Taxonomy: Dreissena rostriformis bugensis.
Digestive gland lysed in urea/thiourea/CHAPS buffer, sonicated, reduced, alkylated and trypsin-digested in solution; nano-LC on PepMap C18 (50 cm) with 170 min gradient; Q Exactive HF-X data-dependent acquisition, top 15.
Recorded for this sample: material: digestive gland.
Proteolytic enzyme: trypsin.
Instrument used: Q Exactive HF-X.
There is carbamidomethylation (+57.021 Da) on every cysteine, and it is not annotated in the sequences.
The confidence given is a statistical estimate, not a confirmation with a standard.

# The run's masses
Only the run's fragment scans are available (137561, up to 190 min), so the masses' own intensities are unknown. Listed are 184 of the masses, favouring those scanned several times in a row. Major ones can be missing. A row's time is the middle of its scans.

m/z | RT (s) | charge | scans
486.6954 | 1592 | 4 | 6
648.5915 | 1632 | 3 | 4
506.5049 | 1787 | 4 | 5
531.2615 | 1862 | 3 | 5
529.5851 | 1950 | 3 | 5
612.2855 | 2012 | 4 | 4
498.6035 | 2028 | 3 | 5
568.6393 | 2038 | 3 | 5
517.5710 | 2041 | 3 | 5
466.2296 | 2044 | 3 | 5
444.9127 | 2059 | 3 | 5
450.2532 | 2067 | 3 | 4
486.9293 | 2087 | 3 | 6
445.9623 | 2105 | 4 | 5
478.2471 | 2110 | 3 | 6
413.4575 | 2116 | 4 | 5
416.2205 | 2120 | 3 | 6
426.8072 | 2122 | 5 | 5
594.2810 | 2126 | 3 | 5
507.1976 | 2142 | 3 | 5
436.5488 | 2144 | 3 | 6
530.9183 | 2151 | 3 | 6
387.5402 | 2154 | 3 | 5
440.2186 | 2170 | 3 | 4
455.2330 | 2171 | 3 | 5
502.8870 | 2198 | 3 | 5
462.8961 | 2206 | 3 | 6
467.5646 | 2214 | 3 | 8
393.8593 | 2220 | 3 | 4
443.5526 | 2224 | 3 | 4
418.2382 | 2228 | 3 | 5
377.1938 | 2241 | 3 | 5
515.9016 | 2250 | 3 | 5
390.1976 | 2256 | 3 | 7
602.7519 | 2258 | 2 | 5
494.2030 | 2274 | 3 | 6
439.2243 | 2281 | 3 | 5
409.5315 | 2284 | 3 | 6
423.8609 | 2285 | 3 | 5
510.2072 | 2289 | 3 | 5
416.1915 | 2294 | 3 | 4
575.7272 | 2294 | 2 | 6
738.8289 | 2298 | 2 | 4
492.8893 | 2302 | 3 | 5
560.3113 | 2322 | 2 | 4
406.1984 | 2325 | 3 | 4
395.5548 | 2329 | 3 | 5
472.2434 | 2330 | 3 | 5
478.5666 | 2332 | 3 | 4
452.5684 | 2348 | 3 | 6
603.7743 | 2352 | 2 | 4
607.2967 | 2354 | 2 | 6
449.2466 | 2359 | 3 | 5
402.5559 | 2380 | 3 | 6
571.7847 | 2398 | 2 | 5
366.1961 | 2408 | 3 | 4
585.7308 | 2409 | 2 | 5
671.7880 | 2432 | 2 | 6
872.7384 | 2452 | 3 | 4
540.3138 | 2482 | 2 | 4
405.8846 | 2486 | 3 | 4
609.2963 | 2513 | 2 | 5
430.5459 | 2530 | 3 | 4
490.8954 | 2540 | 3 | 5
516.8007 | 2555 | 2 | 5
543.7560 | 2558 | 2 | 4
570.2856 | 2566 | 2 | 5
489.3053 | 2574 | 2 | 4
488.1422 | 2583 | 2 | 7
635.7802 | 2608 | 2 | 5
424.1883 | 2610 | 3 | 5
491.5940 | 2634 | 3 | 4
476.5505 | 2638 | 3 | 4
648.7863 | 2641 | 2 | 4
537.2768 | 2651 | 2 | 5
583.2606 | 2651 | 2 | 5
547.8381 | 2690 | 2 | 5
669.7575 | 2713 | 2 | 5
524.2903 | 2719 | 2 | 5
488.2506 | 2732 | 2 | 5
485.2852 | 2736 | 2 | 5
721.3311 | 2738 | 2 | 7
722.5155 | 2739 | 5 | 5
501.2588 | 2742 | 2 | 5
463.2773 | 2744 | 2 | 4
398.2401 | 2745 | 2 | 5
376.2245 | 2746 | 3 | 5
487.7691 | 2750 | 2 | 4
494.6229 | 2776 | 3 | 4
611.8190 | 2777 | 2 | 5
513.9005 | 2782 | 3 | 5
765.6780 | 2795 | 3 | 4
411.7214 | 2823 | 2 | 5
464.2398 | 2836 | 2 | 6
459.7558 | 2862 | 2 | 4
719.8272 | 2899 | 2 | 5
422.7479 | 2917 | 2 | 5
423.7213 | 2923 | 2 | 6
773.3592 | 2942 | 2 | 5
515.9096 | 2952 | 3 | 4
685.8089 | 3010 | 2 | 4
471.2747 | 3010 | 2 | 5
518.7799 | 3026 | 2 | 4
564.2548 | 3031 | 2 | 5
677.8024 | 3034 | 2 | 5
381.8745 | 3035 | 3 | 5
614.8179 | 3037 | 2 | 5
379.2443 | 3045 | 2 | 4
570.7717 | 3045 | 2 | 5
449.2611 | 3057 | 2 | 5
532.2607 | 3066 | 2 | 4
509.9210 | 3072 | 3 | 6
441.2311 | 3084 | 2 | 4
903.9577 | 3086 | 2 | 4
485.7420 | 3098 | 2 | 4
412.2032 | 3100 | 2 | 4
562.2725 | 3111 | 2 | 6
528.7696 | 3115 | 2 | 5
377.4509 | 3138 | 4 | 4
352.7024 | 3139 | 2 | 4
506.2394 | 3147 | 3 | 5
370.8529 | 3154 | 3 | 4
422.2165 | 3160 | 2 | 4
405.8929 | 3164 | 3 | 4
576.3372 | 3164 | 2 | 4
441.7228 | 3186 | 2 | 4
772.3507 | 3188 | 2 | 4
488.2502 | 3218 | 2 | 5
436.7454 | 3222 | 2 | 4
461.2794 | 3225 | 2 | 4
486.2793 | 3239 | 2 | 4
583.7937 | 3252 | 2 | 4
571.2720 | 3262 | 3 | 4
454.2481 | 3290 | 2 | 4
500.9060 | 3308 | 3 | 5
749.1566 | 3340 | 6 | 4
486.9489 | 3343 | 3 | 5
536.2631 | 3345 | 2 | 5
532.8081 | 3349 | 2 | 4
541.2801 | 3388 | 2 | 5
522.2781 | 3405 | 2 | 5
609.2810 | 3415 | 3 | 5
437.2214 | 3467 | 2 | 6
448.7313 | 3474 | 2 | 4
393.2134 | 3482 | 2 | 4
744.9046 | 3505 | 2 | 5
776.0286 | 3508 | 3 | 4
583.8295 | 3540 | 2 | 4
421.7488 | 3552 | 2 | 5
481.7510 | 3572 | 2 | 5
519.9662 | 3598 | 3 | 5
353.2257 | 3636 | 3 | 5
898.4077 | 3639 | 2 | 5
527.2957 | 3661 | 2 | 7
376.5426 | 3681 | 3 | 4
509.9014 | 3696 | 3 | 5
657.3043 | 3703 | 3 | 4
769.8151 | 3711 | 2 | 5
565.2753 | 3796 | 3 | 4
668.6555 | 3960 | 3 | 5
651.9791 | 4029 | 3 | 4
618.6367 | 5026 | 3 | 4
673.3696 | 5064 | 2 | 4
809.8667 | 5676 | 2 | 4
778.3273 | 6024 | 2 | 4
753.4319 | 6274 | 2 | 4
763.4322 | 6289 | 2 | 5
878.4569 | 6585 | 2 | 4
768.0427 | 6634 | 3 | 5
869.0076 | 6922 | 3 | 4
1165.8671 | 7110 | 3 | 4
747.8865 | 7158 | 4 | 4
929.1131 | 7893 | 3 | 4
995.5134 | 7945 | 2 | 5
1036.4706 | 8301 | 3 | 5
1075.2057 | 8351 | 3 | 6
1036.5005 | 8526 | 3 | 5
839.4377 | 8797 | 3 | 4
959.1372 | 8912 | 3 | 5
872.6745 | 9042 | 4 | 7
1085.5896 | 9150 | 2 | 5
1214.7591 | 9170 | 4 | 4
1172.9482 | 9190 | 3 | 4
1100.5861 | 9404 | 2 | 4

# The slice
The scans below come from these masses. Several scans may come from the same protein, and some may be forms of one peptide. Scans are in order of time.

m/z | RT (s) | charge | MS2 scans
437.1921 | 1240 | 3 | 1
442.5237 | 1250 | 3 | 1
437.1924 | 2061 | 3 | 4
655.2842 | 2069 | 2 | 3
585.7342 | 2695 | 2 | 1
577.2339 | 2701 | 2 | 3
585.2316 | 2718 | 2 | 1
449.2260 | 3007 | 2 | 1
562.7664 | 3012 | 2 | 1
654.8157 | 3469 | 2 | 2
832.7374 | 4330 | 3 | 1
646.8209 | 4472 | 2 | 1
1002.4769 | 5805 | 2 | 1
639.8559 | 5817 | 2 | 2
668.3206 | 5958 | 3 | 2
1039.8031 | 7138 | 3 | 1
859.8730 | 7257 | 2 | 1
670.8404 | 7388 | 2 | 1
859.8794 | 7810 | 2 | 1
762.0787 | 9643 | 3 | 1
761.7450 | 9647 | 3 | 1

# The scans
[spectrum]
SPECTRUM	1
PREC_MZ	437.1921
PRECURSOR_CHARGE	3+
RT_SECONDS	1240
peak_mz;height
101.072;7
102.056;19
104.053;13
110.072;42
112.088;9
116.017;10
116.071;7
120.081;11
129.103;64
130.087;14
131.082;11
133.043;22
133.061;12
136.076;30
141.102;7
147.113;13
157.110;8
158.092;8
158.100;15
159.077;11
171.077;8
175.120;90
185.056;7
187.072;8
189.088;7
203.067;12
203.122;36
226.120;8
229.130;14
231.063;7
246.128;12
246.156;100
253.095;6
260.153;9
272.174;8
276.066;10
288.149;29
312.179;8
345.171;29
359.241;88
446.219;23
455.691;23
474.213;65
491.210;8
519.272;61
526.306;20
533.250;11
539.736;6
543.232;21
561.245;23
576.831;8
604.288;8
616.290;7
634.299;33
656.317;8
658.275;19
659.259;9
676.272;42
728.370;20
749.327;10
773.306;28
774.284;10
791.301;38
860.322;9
Identified fragments: 175.120 [y1 +R] | 246.156 [y2 +A] | 359.241 [y3 +L] | 519.272 [y4 +C] | 634.299 [y5 +D] | 749.327 [y6 +D] | 288.149 [b2 +RM] | 345.171 [b3 +G] | 474.213 [b4 +E] | 561.245 [b5 +S] | 676.272 [b6 +D] | 791.301 [b7 +D] | 157.110 [y1-H2O] | 158.092 [y1-NH3] | 229.130 [y2-NH3] | 616.290 [y5-H2O] | 543.232 [b5-H2O] | 260.153 [a2] | 446.219 [a4] | 533.250 [a5] | 159.077 [internal GE-CO] | 185.056 [internal SD-H2O] | 187.072 [internal GE] | 203.067 [internal SD] | 231.063 [internal DD] | 276.066 [internal DC] | 102.056 [E immonium] | 104.053 [M immonium] | 112.088 [R-NH3 immonium] | 133.043 [C(cam) immonium]
Call: RMGESDDCLAR
Probability: 0.99

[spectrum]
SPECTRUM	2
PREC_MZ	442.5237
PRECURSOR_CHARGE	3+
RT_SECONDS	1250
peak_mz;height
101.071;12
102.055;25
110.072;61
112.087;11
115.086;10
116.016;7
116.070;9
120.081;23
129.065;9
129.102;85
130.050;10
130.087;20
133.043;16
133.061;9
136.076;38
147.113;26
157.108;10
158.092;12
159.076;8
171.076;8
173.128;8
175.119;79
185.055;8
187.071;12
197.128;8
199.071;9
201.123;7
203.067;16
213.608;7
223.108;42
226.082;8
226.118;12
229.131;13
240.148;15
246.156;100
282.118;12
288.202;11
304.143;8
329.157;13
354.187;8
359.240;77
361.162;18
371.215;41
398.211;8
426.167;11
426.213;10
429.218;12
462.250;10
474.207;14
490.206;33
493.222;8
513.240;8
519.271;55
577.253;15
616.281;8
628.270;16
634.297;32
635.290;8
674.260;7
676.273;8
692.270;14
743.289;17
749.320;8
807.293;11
Against scan 1, this peptide measures about 15.99 Da heavier. Recurring here: that scan's y1, y2, y3, y4, y5 and y6. Shifted by that mass: scan 1's b2 to 304.143, b3 to 361.162, b4 to 490.206, b6 to 692.270, b7 to 807.293.
Identified fragments: 175.119 [y1 +R] | 246.156 [y2 +A] | 359.240 [y3 +L] | 519.271 [y4 +C] | 634.297 [y5 +D] | 749.320 [y6 +D] | 304.143 [b2 +RM[Oxidation]] | 361.162 [b3 +G] | 490.206 [b4 +E] | 692.270 [b6 +SD] | 807.293 [b7 +D] | 157.108 [y1-H2O] | 158.092 [y1-NH3] | 229.131 [y2-NH3] | 616.281 [y5-H2O] | 240.148 [b2-CH4SO] | 513.240 [b5-CH4SO] | 628.270 [b6-CH4SO] | 674.260 [b6-H2O] | 102.055 [E immonium] | 112.087 [R-NH3 immonium] | 133.043 [C(cam) immonium]
Call: RM[Oxidation]GESDDCLAR
Probability: 0.99

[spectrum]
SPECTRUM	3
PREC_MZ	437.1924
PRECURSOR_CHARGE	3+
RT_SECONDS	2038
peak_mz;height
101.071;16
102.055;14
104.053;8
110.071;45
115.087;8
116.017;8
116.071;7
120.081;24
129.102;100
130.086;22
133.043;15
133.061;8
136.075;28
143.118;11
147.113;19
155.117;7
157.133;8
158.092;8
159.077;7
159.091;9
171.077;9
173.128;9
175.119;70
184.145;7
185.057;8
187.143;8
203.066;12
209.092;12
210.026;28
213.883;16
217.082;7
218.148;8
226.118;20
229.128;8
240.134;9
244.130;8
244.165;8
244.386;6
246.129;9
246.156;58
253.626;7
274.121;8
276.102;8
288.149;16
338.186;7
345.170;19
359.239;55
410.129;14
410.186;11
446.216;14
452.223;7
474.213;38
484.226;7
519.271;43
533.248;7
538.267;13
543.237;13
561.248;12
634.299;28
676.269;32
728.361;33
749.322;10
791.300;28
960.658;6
Same precursor as scan 1, but 13 min later. The peaks in common include that scan's b6, b7, y1, y2, y3, y4, y5 and y6.
Identified fragments: 175.119 [y1 +R] | 246.156 [y2 +A] | 359.239 [y3 +L] | 519.271 [y4 +C] | 634.299 [y5 +D] | 749.322 [y6 +D] | 288.149 [b2 +RM] | 345.170 [b3 +G] | 474.213 [b4 +E] | 561.248 [b5 +S] | 676.269 [b6 +D] | 791.300 [b7 +D] | 158.092 [y1-NH3] | 229.128 [y2-NH3] | 543.237 [b5-H2O] | 446.216 [a4] | 533.248 [a5] | 102.055 [E immonium] | 104.053 [M immonium] | 133.043 [C(cam) immonium]
Call: RMGESDDCLAR
Probability: 0.99

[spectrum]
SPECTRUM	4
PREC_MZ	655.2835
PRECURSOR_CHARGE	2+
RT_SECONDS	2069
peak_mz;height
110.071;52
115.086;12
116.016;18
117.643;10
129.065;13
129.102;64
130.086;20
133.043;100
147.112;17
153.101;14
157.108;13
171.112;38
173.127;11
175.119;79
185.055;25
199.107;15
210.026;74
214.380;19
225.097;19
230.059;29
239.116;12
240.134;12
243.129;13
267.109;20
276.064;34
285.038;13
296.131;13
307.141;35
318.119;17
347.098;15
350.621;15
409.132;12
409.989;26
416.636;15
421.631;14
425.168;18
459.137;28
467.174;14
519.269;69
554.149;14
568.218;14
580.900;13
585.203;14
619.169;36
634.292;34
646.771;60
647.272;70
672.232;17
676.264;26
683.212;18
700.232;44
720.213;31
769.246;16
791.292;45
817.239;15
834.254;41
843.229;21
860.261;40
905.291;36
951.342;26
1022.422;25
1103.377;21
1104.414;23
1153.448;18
The same neutral mass as scan 1, in a different charge state, but 14 min later. The peaks in common include scan 1's b6, b7, y1, y4 and y5.
Identified fragments: 175.119 [y1 +R] | 519.269 [y4 +CLA] | 634.292 [y5 +D] | 1022.422 [y9] | 1153.448 [y10 +M] | 676.264 [b6] | 791.292 [b7 +D] | 951.342 [b8 +C] | 568.218 [b10^2 +LA] | 157.108 [y1-H2O] | 646.771 [parent-NH3^2] | 133.043 [C(cam) immonium] | 647.272 [parent-NH3^2+i]
Call: RMGESDDCLAR
Probability: 0.99

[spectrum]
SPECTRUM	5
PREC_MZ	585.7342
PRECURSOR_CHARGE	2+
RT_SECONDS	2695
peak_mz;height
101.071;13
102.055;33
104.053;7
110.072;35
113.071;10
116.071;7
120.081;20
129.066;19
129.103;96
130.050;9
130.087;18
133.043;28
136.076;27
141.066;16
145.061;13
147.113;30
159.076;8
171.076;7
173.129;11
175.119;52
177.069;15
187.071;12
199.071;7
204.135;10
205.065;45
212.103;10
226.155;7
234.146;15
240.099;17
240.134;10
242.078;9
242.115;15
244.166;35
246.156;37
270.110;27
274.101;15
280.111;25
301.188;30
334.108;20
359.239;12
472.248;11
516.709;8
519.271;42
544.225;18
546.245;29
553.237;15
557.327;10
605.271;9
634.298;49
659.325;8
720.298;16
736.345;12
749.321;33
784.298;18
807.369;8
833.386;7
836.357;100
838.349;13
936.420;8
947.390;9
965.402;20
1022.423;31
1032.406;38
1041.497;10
Identified fragments: 175.119 [y1 +R] | 246.156 [y2 +A] | 359.239 [y3 +L] | 519.271 [y4 +C] | 634.298 [y5 +D] | 749.321 [y6 +D] | 836.357 [y7 +S] | 965.402 [y8 +E] | 1022.423 [y9 +G] | 205.065 [b2 +M[Oxidation]G] | 334.108 [b3 +E] | 947.390 [y8-H2O] | 141.066 [b2-CH4SO] | 270.110 [b3-CH4SO] | 177.069 [a2] | 553.237 [parent-CH4SO^2] | 274.101 [internal GES] | 102.055 [E immonium] | 104.053 [M immonium] | 133.043 [C(cam) immonium]
Call: M[Oxidation]GESDDCLAR via the M+1 peak
Probability: 0.99

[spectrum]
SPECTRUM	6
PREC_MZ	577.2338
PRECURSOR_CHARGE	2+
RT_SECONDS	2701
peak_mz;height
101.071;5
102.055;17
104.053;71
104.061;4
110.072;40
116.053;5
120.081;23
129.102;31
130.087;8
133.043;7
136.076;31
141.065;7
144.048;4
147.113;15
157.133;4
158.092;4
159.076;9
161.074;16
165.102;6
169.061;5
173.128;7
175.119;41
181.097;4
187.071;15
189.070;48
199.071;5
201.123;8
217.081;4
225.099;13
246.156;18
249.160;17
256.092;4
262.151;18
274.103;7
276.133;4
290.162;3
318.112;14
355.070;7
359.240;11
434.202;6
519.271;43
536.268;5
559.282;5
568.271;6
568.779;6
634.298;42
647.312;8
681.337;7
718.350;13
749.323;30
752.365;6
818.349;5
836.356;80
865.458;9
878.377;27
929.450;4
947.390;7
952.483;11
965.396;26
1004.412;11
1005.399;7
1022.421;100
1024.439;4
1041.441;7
Relative to scan 4, this peptide measures about 156.10 Da lighter. Shared peaks include scan 4's y1, y4, y5 and y9.
Identified fragments: 175.119 [y1 +R] | 246.156 [y2 +A] | 359.240 [y3 +L] | 519.271 [y4 +C] | 634.298 [y5 +D] | 749.323 [y6 +D] | 836.356 [y7 +S] | 965.396 [y8 +E] | 1022.421 [y9 +G] | 189.070 [b2 +MG] | 318.112 [b3 +E] | 158.092 [y1-NH3] | 818.349 [y7-H2O] | 947.390 [y8-H2O] | 1004.412 [y9-H2O] | 1005.399 [y9-NH3] | 161.074 [a2] | 159.076 [internal GE-CO] | 169.061 [internal GE-H2O] | 187.071 [internal GE] | 199.071 [internal ES-H2O] | 217.081 [internal ES] | 256.092 [internal GES-H2O] | 274.103 [internal GES] | 102.055 [E immonium] | 104.053 [M immonium] | 133.043 [C(cam) immonium]
Call: MGESDDCLAR
Probability: 0.99

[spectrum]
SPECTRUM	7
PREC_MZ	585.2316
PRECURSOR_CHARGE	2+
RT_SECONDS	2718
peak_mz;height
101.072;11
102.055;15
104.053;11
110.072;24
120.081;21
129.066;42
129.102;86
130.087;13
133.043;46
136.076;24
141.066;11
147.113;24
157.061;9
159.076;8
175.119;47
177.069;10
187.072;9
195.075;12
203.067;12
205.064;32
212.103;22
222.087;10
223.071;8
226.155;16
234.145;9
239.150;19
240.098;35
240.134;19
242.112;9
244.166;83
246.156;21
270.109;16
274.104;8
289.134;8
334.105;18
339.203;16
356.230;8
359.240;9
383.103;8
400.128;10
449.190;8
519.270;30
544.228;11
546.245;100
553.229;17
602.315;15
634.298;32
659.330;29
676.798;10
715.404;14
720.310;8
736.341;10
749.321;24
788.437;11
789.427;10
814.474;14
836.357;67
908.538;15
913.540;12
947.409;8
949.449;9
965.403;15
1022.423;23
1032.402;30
Against scan 6, this peptide measures about 16.00 Da heavier. The peaks in common include scan 6's y2, y3, y4, y5, y6, y7, y8 and y9. Shifted by that mass: scan 6's b2 to 205.064, b3 to 334.105.
Identified fragments: 175.119 [y1 +R] | 246.156 [y2 +A] | 359.240 [y3 +L] | 519.270 [y4 +C] | 634.298 [y5 +D] | 749.321 [y6 +D] | 836.357 [y7 +S] | 965.403 [y8 +E] | 1022.423 [y9 +G] | 205.064 [b2 +M[Oxidation]G] | 334.105 [b3 +E] | 141.066 [b2-CH4SO] | 270.109 [b3-CH4SO] | 177.069 [a2] | 553.229 [parent-CH4SO^2] | 274.104 [internal GES] | 102.055 [E immonium] | 104.053 [M immonium] | 133.043 [C(cam) immonium]
Call: M[Oxidation]GESDDCLAR
Probability: 0.99

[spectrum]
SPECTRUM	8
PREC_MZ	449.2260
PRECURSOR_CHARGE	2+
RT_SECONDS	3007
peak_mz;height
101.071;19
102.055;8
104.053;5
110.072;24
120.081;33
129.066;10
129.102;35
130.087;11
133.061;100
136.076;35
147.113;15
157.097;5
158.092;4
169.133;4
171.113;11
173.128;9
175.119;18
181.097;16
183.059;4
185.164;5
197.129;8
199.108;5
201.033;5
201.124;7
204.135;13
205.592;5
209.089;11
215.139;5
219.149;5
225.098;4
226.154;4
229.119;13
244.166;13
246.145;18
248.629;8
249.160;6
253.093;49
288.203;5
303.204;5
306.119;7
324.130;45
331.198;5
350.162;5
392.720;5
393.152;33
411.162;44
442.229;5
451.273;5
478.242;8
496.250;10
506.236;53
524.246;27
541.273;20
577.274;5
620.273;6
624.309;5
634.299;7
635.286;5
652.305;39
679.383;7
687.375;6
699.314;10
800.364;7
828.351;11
Identified fragments: 133.061 [y1 +N] | 246.145 [y2 +I] | 253.093 [b2 +DH] | 324.130 [b3 +A] | 411.162 [b4 +S] | 524.246 [b5 +I] | 652.305 [b6 +Q] | 229.119 [y2-NH3] | 306.119 [b3-H2O] | 393.152 [b4-H2O] | 506.236 [b5-H2O] | 634.299 [b6-H2O] | 225.098 [a2] | 496.250 [a5] | 624.309 [a6] | 173.128 [internal SI-CO] | 201.124 [internal SI] | 101.071 [Q immonium] | 110.072 [H immonium]
Call: DHASIQIN
Probability: 0.99

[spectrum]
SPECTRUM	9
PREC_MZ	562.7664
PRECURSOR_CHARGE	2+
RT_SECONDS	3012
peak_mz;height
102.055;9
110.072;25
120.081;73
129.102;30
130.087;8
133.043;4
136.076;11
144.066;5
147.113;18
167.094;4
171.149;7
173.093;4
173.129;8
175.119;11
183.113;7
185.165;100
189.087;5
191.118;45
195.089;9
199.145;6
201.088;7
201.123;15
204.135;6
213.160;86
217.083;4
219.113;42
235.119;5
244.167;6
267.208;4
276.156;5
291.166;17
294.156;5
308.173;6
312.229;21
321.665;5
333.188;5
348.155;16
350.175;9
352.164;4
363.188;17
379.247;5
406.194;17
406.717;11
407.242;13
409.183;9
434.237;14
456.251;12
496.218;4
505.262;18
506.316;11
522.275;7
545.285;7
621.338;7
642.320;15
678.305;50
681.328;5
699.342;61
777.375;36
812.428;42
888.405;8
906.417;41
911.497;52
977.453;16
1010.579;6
Identified fragments: 175.119 [y1 +R] | 333.188 [y3 +TG] | 434.237 [y4 +T] | 678.305 [y6 +DE] | 777.375 [y7 +V] | 906.417 [y8 +E] | 977.453 [y9 +A] | 219.113 [b2 +FA] | 348.155 [b3 +E] | 888.405 [y8-H2O] | 191.118 [a2] | 102.055 [E immonium] | 120.081 [F immonium]
Call: FAEVDETTGR
Probability: 0.99

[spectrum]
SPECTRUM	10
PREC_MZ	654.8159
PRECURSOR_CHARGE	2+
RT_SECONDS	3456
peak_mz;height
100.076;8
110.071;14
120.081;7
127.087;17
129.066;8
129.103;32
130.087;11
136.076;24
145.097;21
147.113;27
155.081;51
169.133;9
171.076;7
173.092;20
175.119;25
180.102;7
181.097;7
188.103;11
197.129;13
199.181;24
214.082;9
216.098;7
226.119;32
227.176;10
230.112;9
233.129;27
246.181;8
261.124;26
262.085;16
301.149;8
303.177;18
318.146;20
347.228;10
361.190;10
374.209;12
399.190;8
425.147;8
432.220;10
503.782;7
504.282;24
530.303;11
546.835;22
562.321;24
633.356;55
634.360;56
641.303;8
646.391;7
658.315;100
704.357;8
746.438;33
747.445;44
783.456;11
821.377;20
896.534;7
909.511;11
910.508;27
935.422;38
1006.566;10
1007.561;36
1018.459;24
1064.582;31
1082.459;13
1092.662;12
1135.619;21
Identified fragments: 175.119 [y1 +R] | 303.177 [y2 +Q] | 432.220 [y3 +E] | 658.315 [y5 +PE] | 821.377 [y6 +Y] | 935.422 [y7 +N] | 1082.459 [y8 +M[Oxidation]] | 227.176 [b2 +LL] | 374.209 [b3 +M[Oxidation]] | 1018.459 [y8-CH4SO] | 199.181 [a2] | 425.147 [internal M[Oxidation]NY] | 136.076 [Y immonium]
Call: LLM[Oxidation]NYPEEQR
Probability: 0.99
Probable second peptide in the scan: ATAGPYIASQTVK/2 at m/z 653.85, with 147.113 [y1] | 173.092 [b2] | 246.181 [y2] | 301.149 [b4] | 347.228 [y3] | 562.321 [y5] | 633.356 [y6] | 746.438 [y7]

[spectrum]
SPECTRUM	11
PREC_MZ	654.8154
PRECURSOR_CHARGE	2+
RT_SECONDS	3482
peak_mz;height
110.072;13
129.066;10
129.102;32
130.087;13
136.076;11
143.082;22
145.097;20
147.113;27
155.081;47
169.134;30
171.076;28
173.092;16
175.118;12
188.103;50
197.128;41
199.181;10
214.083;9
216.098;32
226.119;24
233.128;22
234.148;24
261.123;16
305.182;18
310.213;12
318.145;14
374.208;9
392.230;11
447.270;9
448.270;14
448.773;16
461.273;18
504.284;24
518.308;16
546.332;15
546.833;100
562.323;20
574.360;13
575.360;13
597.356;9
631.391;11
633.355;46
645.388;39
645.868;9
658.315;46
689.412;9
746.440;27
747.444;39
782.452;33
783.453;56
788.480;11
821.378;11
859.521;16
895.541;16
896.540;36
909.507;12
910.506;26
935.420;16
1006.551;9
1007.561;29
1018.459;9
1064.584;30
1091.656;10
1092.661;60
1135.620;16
The same precursor as scan 10 and at about the same time. Shared peaks include that scan's b3, y1, y5, y6 and y7.
Identified fragments: 175.118 [y1 +R] | 658.315 [y5] | 821.378 [y6 +Y] | 935.420 [y7 +N] | 374.208 [b3 +LLM[Oxidation]] | 1018.459 [y8-CH4SO] | 310.213 [b3-CH4SO] | 199.181 [a2] | 136.076 [Y immonium]
Call: LLM[Oxidation]NYPEEQR
Probability: 0.90
Probable second peptide in the scan: ATAGPYIASQTVK/2 at m/z 653.85, with 147.113 [y1] | 173.092 [b2] | 562.323 [y5] | 633.355 [y6] | 746.440 [y7] | 909.507 [y8] | 1006.551 [y9]

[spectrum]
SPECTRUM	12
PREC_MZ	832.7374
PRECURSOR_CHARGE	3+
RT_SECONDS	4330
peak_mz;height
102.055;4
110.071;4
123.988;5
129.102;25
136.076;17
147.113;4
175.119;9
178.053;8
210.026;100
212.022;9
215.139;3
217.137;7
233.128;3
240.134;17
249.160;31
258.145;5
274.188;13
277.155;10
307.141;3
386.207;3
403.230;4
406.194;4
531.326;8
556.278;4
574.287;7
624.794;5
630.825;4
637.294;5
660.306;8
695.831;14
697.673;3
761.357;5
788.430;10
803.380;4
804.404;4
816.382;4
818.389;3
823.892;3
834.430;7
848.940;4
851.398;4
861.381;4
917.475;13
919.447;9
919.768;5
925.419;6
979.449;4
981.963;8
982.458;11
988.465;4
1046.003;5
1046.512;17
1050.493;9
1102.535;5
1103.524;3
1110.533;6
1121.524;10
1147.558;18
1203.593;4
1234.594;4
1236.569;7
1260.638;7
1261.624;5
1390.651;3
Identified fragments: 147.113 [y1 +K] | 1147.558 [b10] | 574.287 [b10^2] | 1234.594 [b11 +S] | 925.419 [b15^2] | 981.963 [b16^2 +L] | 1046.003 [b17^2 +Q] | 129.102 [y1-H2O] | 816.382 [y14-NH3^2] | 102.055 [E immonium] | 982.458 [b16^2+i]
Call: RNAFM[Oxidation]VLPSDSWWNELQTSAK
Probability: 0.90

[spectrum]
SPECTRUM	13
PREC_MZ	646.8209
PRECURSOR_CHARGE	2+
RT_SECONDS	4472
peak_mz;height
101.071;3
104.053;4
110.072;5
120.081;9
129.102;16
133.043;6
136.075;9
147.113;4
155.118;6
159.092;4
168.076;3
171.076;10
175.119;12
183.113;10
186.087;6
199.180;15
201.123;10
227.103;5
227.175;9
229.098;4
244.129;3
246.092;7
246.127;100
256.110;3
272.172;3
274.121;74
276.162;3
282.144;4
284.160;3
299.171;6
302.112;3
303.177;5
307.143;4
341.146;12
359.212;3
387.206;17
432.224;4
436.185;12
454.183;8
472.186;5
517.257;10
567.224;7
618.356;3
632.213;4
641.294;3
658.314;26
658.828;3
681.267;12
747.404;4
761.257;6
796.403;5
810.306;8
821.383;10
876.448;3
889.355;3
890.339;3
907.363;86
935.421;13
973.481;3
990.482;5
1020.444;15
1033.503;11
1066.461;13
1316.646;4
Compared with scan 11, the neutral mass is about 15.99 Da lighter. The peaks in common include that scan's y1, y5, y6 and y7.
Identified fragments: 175.119 [y1 +R] | 303.177 [y2 +Q] | 432.224 [y3 +E] | 658.314 [y5 +PE] | 821.383 [y6 +Y] | 935.421 [y7 +N] | 1066.461 [y8 +M] | 227.175 [b2 +LL] | 641.294 [y5-NH3] | 199.180 [a2] | 101.071 [Q immonium] | 104.053 [M immonium] | 136.075 [Y immonium]
Call: LLMNYPEEQR
Probability: 0.99

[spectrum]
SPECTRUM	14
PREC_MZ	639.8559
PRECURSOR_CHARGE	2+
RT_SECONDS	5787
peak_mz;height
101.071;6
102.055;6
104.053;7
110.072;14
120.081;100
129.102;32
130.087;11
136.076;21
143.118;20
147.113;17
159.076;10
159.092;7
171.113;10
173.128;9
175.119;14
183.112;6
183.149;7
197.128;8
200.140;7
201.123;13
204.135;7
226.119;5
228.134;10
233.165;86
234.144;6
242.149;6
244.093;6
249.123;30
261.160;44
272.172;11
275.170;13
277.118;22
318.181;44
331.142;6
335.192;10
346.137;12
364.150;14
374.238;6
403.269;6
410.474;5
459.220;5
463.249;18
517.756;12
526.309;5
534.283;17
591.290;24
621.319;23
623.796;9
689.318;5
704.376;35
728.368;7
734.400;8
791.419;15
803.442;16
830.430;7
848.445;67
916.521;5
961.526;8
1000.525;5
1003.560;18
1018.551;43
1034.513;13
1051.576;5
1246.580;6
Identified fragments: 147.113 [y1 +K] | 234.144 [y2 +S] | 335.192 [y3 +T] | 463.249 [y5 +GA] | 534.283 [y6 +A] | 621.319 [y7 +S] | 734.400 [y8 +L] | 791.419 [y9 +G] | 848.445 [y10 +G] | 961.526 [y11 +I] | 1018.551 [y12 +G] | 261.160 [b2 +FL] | 318.181 [b3 +G] | 129.102 [y1-H2O] | 130.087 [y1-NH3] | 830.430 [y10-H2O] | 233.165 [a2] | 143.118 [internal LG-CO] | 159.076 [internal SA] | 171.113 [internal LG] | 173.128 [internal LS-CO] | 183.112 [internal LS-H2O] | 201.123 [internal LS] | 228.134 [internal GIG] | 120.081 [F immonium]
Call: FLGIGGLSAGATSK
Probability: 0.99

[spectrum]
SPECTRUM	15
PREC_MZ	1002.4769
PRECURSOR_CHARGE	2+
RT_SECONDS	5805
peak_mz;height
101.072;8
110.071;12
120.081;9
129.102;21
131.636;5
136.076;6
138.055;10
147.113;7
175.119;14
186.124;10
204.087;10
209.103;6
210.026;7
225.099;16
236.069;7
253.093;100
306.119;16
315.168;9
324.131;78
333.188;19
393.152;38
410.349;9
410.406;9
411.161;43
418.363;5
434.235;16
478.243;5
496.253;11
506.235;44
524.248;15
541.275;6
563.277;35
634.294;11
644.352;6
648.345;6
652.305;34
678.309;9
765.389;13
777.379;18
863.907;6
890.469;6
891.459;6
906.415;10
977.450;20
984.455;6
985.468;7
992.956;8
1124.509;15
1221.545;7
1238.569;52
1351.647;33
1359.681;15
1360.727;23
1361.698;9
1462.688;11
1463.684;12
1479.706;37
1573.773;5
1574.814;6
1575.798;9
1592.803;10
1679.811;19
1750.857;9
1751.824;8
Identified fragments: 175.119 [y1 +R] | 333.188 [y3 +TG] | 434.235 [y4 +T] | 563.277 [y5 +E] | 678.309 [y6 +D] | 777.379 [y7 +V] | 906.415 [y8 +E] | 977.450 [y9 +A] | 1238.569 [y11 +NF] | 1351.647 [y12 +I] | 1479.706 [y13 +Q] | 1592.803 [y14 +I] | 1679.811 [y15 +S] | 1750.857 [y16 +A] | 253.093 [b2 +DH] | 324.131 [b3 +A] | 411.161 [b4 +S] | 524.248 [b5 +I] | 652.305 [b6 +Q] | 765.389 [b7 +I] | 1221.545 [y11-NH3] | 1462.688 [y13-NH3] | 306.119 [b3-H2O] | 393.152 [b4-H2O] | 506.235 [b5-H2O] | 634.294 [b6-H2O] | 225.099 [a2] | 496.253 [a5] | 209.103 [internal HA] | 101.072 [Q immonium] | 110.071 [H immonium] | 120.081 [F immonium] | 1463.684 [y13-NH3+i]
Call: DHASIQINFAEVDETTGR via the M+1 peak
Probability: 0.99

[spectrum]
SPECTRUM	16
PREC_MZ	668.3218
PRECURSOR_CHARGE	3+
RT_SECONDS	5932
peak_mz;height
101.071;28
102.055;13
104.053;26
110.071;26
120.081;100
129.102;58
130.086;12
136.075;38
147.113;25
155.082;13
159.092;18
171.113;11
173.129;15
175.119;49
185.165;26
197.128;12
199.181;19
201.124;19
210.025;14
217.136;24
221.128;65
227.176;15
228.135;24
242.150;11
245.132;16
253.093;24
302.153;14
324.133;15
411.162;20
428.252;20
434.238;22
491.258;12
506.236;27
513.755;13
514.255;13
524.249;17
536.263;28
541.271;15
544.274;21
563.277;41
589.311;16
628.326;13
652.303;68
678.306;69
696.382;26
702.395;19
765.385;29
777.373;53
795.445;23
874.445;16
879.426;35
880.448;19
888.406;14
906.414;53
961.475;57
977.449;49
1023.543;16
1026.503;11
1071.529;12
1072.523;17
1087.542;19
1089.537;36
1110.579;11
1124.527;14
Relative to scan 9, the neutral mass is about 878.43 Da heavier. Recurring here: that scan's y1, y4, y6, y7, y8 and y9.
Identified fragments: 175.119 [y1 +R] | 434.238 [y4 +TTG] | 563.277 [y5 +E] | 678.306 [y6 +D] | 777.373 [y7 +V] | 906.414 [y8 +E] | 977.449 [y9 +A] | 1124.527 [y10 +F] | 253.093 [b2 +DH] | 324.133 [b3 +A] | 411.162 [b4 +S] | 524.249 [b5 +I] | 652.303 [b6 +Q] | 765.385 [b7 +I] | 879.426 [b8 +N] | 1026.503 [b9 +F] | 513.755 [b9^2] | 888.406 [y8-H2O] | 506.236 [b5-H2O] | 173.129 [internal SI-CO] | 201.124 [internal SI] | 228.135 [internal IN] | 242.150 [internal IQ] | 101.071 [Q immonium] | 102.055 [E immonium] | 110.071 [H immonium] | 120.081 [F immonium] | 514.255 [b9^2+i]
Call: DHASIQINFAEVDETTGR
Probability: 0.99

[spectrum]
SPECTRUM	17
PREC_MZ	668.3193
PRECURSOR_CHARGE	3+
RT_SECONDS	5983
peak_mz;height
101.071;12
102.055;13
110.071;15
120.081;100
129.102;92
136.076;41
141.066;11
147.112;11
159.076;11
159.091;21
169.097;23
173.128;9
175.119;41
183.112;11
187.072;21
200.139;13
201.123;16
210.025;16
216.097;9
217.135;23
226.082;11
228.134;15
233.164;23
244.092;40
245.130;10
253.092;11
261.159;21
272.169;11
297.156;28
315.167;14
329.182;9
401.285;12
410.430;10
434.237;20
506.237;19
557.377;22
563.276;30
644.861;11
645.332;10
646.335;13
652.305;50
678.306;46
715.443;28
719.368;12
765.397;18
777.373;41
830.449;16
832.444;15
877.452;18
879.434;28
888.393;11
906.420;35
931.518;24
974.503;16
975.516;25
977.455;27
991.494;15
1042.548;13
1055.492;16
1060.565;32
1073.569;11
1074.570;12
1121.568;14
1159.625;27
The same precursor as scan 16. The peaks in common include scan 16's b8, y1, y4, y5, y6, y7, y8 and y9.
Identified fragments: 175.119 [y1 +R] | 434.237 [y4 +TTG] | 563.276 [y5 +E] | 678.306 [y6 +D] | 777.373 [y7 +V] | 906.420 [y8 +E] | 977.455 [y9 +A] | 253.092 [b2 +DH] | 652.305 [b6] | 765.397 [b7 +I] | 879.434 [b8 +N] | 506.237 [b5-H2O] | 329.182 [internal SIQ] | 101.071 [Q immonium] | 102.055 [E immonium] | 110.071 [H immonium] | 120.081 [F immonium]
Call: DHASIQINFAEVDETTGR
Probability: 0.99

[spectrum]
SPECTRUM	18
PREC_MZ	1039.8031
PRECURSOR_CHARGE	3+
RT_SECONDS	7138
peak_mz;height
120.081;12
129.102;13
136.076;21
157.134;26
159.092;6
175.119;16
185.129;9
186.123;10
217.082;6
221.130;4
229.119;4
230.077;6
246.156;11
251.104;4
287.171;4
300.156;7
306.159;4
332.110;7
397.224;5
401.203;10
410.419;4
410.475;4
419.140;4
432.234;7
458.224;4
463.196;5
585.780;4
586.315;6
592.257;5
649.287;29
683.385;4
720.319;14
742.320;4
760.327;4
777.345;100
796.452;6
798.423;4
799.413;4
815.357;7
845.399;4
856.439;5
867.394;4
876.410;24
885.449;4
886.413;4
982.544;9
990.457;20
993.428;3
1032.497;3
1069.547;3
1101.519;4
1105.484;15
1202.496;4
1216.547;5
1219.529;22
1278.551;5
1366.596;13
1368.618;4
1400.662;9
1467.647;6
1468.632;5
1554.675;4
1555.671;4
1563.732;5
Identified fragments: 175.119 [y1 +R] | 246.156 [y2 +A] | 432.234 [y3 +W] | 649.287 [y5 +GC] | 720.319 [y6 +A] | 777.345 [y7 +G] | 876.410 [y8 +V] | 990.457 [y9 +N] | 1105.484 [y10 +D] | 1219.529 [y11 +N] | 1366.596 [y12 +F] | 1467.647 [y13 +T] | 1554.675 [y14 +S] | 185.129 [b2 +AI] | 300.156 [b3 +D] | 401.203 [b4 +T] | 458.224 [b5 +G] | 586.315 [b6 +K] | 796.452 [b8 +PL] | 982.544 [b9 +W] | 1400.662 [b13] | 1563.732 [b14 +Y] | 760.327 [y7-NH3] | 1202.496 [y11-NH3] | 867.394 [b16-H2O^2] | 157.134 [a2] | 186.123 [internal GK] | 217.082 [internal DT] | 229.119 [internal ID] | 230.077 [internal ND] | 251.104 [internal YS] | 287.171 [internal TGK] | 332.110 [internal SED] | 397.224 [internal PLW] | 419.140 [internal SSED] | 120.081 [F immonium] | 136.076 [Y immonium] | 159.092 [W immonium] | 1555.671 [y14+i]
Call: AIDTGKPLWSSEDYSTFNDNVGAGCWAR
Probability: 0.99

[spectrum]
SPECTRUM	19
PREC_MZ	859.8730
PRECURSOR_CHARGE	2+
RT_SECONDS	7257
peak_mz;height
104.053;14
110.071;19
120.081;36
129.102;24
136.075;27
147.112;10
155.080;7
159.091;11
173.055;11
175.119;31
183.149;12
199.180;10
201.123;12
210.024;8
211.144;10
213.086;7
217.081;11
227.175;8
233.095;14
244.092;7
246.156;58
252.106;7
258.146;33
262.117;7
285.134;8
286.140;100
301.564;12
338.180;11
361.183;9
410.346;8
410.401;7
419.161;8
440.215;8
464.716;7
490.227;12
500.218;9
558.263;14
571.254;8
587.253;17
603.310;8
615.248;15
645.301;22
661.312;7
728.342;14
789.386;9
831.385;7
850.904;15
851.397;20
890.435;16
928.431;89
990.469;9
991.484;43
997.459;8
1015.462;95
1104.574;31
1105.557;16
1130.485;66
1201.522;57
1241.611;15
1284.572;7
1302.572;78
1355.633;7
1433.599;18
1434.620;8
Identified fragments: 175.119 [y1 +R] | 338.180 [y2 +Y] | 558.263 [y4 +GY] | 645.301 [y5 +S] | 831.385 [y6 +W] | 928.431 [y7 +P] | 464.716 [y7^2] | 1015.462 [y8 +S] | 1130.485 [y9 +D] | 1201.522 [y10 +A] | 1302.572 [y11 +T] | 1433.599 [y12 +M] | 173.055 [b2 +DG] | 286.140 [b3 +L] | 997.459 [y8-H2O] | 1284.572 [y11-H2O] | 500.218 [b5-H2O] | 571.254 [b6-H2O] | 258.146 [a3] | 233.095 [internal MT] | 419.161 [internal MTAD] | 104.053 [M immonium] | 136.075 [Y immonium] | 159.091 [W immonium]
Call: DGLMTADSPWSGYYR
Probability: 0.99

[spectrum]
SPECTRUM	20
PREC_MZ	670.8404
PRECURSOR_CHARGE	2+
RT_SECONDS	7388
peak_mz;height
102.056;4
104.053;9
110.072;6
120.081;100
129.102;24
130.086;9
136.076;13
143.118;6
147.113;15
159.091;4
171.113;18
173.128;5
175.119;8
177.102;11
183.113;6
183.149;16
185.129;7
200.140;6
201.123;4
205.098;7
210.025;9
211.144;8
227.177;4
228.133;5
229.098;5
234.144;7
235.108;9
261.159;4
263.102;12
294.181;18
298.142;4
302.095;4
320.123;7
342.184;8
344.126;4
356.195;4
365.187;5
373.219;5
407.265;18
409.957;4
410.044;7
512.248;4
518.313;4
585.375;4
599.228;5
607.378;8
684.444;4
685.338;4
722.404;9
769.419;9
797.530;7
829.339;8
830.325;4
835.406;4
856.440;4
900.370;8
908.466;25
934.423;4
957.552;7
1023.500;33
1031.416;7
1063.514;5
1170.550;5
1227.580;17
Identified fragments: 147.113 [y1 +K] | 294.181 [y2 +F] | 407.265 [y3 +L] | 607.378 [y5 +SI] | 722.404 [y6 +D] | 908.466 [y8 +GE] | 1023.500 [y9 +D] | 512.248 [y9^2] | 1170.550 [y10 +F] | 1227.580 [y11 +G] | 171.113 [b2 +LG] | 934.423 [b9] | 129.102 [y1-H2O] | 130.086 [y1-NH3] | 143.118 [a2] | 173.128 [internal SI-CO] | 177.102 [internal GF-CO] | 183.113 [internal SI-H2O] | 201.123 [internal SI] | 205.098 [internal GF] | 227.177 [internal IL] | 235.108 [internal FD-CO] | 261.159 [internal LF] | 263.102 [internal FD] | 302.095 [internal DGE] | 320.123 [internal GFD] | 102.056 [E immonium] | 120.081 [F immonium]
Call: LGFDGEDSILFK
Probability: 0.99

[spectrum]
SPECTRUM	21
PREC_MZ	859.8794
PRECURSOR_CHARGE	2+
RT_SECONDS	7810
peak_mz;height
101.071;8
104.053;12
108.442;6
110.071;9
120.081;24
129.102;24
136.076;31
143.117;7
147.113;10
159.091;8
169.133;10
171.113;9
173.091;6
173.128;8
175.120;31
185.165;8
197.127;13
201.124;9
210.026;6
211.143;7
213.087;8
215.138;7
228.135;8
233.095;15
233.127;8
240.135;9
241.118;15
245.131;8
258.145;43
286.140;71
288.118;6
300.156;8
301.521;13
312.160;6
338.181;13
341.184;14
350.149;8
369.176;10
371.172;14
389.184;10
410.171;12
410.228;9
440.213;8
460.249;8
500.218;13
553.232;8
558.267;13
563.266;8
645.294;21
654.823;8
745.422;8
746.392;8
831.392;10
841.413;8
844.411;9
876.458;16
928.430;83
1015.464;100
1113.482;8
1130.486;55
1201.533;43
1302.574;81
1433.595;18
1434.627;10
Same precursor as scan 19, but 9 min later. Recurring here: scan 19's y5, y6, y7, y8, y9, y10, y11 and y12.
Identified fragments: 175.120 [y1 +R] | 338.181 [y2 +Y] | 558.267 [y4 +GY] | 645.294 [y5 +S] | 831.392 [y6 +W] | 928.430 [y7 +P] | 1015.464 [y8 +S] | 1130.486 [y9 +D] | 1201.533 [y10 +A] | 1302.574 [y11 +T] | 1433.595 [y12 +M] | 286.140 [b3 +DGL] | 1113.482 [y9-NH3] | 500.218 [b5-H2O] | 258.145 [a3] | 143.117 [internal GL-CO] | 171.113 [internal GL] | 173.091 [internal TA] | 233.095 [internal MT] | 245.131 [internal LM] | 288.118 [internal TAD] | 371.172 [internal SPW] | 104.053 [M immonium] | 136.076 [Y immonium] | 159.091 [W immonium]
Call: DGLMTADSPWSGYYR
Probability: 0.99

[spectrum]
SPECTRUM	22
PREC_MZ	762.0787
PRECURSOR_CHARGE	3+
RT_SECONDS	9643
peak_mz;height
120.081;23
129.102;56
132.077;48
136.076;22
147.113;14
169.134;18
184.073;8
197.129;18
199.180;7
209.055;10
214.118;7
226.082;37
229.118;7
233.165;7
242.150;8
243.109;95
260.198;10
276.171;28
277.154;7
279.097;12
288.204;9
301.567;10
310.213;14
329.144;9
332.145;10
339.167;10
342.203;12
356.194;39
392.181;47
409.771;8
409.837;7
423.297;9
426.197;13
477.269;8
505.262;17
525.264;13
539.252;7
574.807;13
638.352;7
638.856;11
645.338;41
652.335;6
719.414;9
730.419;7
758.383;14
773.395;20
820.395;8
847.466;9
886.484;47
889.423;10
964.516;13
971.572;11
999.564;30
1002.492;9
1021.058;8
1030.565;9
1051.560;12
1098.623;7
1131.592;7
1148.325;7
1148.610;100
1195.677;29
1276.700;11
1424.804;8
Identified fragments: 147.113 [y1 +K] | 260.198 [y2 +L] | 719.414 [y6] | 847.466 [y8 +GA] | 1051.560 [y10 +GF] | 1148.610 [y11 +P] | 574.807 [y11^2] | 1276.700 [y12 +K] | 638.856 [y12^2] | 964.516 [y17^2] | 1021.058 [y18^2 +I] | 243.109 [b2 +NQ] | 356.194 [b3 +I] | 645.338 [b11^2] | 129.102 [y1-H2O] | 1131.592 [y11-NH3] | 226.082 [b2-NH3] | 339.167 [b3-NH3] | 229.118 [internal LD] | 242.150 [internal QI] | 276.171 [internal FK] | 277.154 [internal YL] | 279.097 [internal DY] | 342.203 [internal ILD] | 392.181 [internal LDY] | 505.262 [internal ILDY] | 539.252 [internal DYLF] | 120.081 [F immonium] | 136.076 [Y immonium]
Call: NQILDYLFKPGFGASLQMLK via the M+1 peak
Probability: 0.99

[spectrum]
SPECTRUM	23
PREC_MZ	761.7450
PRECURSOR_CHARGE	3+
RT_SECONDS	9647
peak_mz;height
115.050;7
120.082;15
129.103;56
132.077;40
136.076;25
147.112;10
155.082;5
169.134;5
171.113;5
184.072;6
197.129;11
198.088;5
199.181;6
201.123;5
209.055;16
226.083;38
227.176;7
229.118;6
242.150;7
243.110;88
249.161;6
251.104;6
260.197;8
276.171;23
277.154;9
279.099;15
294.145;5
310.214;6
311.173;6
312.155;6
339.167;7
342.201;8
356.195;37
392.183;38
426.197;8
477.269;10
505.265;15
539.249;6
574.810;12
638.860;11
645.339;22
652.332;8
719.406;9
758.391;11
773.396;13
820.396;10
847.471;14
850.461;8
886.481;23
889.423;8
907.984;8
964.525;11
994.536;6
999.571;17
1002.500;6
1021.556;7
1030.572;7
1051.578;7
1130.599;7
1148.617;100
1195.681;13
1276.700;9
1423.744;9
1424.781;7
Identified fragments: 147.112 [y1 +K] | 260.197 [y2 +L] | 719.406 [y6] | 847.471 [y8 +GA] | 994.536 [y9 +F] | 1051.578 [y10 +G] | 1148.617 [y11 +P] | 574.810 [y11^2] | 1276.700 [y12 +K] | 638.860 [y12^2] | 850.461 [y15^2 +YLF] | 907.984 [y16^2 +D] | 964.525 [y17^2 +L] | 243.110 [b2 +NQ] | 356.195 [b3 +I] | 645.339 [b11^2] | 129.103 [y1-H2O] | 1130.599 [y11-H2O] | 226.083 [b2-NH3] | 339.167 [b3-NH3] | 155.082 [internal PG] | 199.181 [internal IL-CO] | 201.123 [internal SL] | 227.176 [internal IL] | 229.118 [internal LD] | 242.150 [internal QI] | 249.161 [internal YL-CO] | 251.104 [internal DY-CO] | 276.171 [internal FK] | 277.154 [internal YL] | 279.099 [internal DY] | 342.201 [internal ILD] | 392.183 [internal LDY] | 505.265 [internal ILDY] | 539.249 [internal DYLF] | 120.082 [F immonium] | 136.076 [Y immonium]
Call: NQILDYLFKPGFGASLQMLK
Probability: 0.99

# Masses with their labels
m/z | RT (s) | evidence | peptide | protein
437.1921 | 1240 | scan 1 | RMGESDDCLAR | 40S ribosomal protein S21 (A0A9D3YCS1)
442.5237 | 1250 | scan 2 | RM[Oxidation]GESDDCLAR | 40S ribosomal protein S21 (A0A9D3YCS1)
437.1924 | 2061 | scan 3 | RMGESDDCLAR | 40S ribosomal protein S21 (A0A9D3YCS1)
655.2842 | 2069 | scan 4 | RMGESDDCLAR | 40S ribosomal protein S21 (A0A9D3YCS1)
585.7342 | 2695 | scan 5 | M[Oxidation]GESDDCLAR via the M+1 peak | 40S ribosomal protein S21 (A0A9D3YCS1)
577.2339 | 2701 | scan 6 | MGESDDCLAR | 40S ribosomal protein S21 (A0A9D3YCS1)
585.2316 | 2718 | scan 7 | M[Oxidation]GESDDCLAR | 40S ribosomal protein S21 (A0A9D3YCS1)
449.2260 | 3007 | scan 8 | DHASIQIN | 40S ribosomal protein S21 (A0A9D3YCS1)
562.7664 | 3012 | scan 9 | FAEVDETTGR | 40S ribosomal protein S21 (A0A9D3YCS1)
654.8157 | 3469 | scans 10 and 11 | LLM[Oxidation]NYPEEQR | galactosylceramidase (A0A9D4BQX8)
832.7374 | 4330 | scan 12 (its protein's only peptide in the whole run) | RNAFM[Oxidation]VLPSDSWWNELQTSAK | Uncharacterized protein (A0A9D4D285) (rests on one peptide)
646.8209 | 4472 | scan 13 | LLMNYPEEQR | galactosylceramidase (A0A9D4BQX8)
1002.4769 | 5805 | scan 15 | DHASIQINFAEVDETTGR via the M+1 peak | 40S ribosomal protein S21 (A0A9D3YCS1)
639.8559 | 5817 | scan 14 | FLGIGGLSAGATSK | galactosylceramidase (A0A9D4BQX8)
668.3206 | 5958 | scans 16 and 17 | DHASIQINFAEVDETTGR | 40S ribosomal protein S21 (A0A9D3YCS1)
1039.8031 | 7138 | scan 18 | AIDTGKPLWSSEDYSTFNDNVGAGCWAR | galactosylceramidase (A0A9D4BQX8)
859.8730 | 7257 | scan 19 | DGLMTADSPWSGYYR | galactosylceramidase (A0A9D4BQX8)
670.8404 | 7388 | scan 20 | LGFDGEDSILFK | galactosylceramidase (A0A9D4BQX8)
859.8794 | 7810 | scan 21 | DGLMTADSPWSGYYR | galactosylceramidase (A0A9D4BQX8)
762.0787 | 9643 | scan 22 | NQILDYLFKPGFGASLQMLK via the M+1 peak | galactosylceramidase (A0A9D4BQX8)
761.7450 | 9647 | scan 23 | NQILDYLFKPGFGASLQMLK | galactosylceramidase (A0A9D4BQX8)

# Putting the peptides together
- Scans 1, 2, 3, 4, 5, 6, 7, 8, 9, 15, 16 and 17: 5 peptides of 40S ribosomal protein S21 (DPMN_083403, A0A9D3YCS1, Dreissena polymorpha). These scans cover residues 28-45 and 61-71 of its 83 residues.
- Scans 10, 11, 13, 14, 18, 19, 20, 21, 22 and 23: 6 peptides of galactosylceramidase (DPMN_080418, A0A9D4BQX8, Dreissena polymorpha). These scans cover residues 62-105, 271-298, 330-344 and 442-453 of its 738 residues.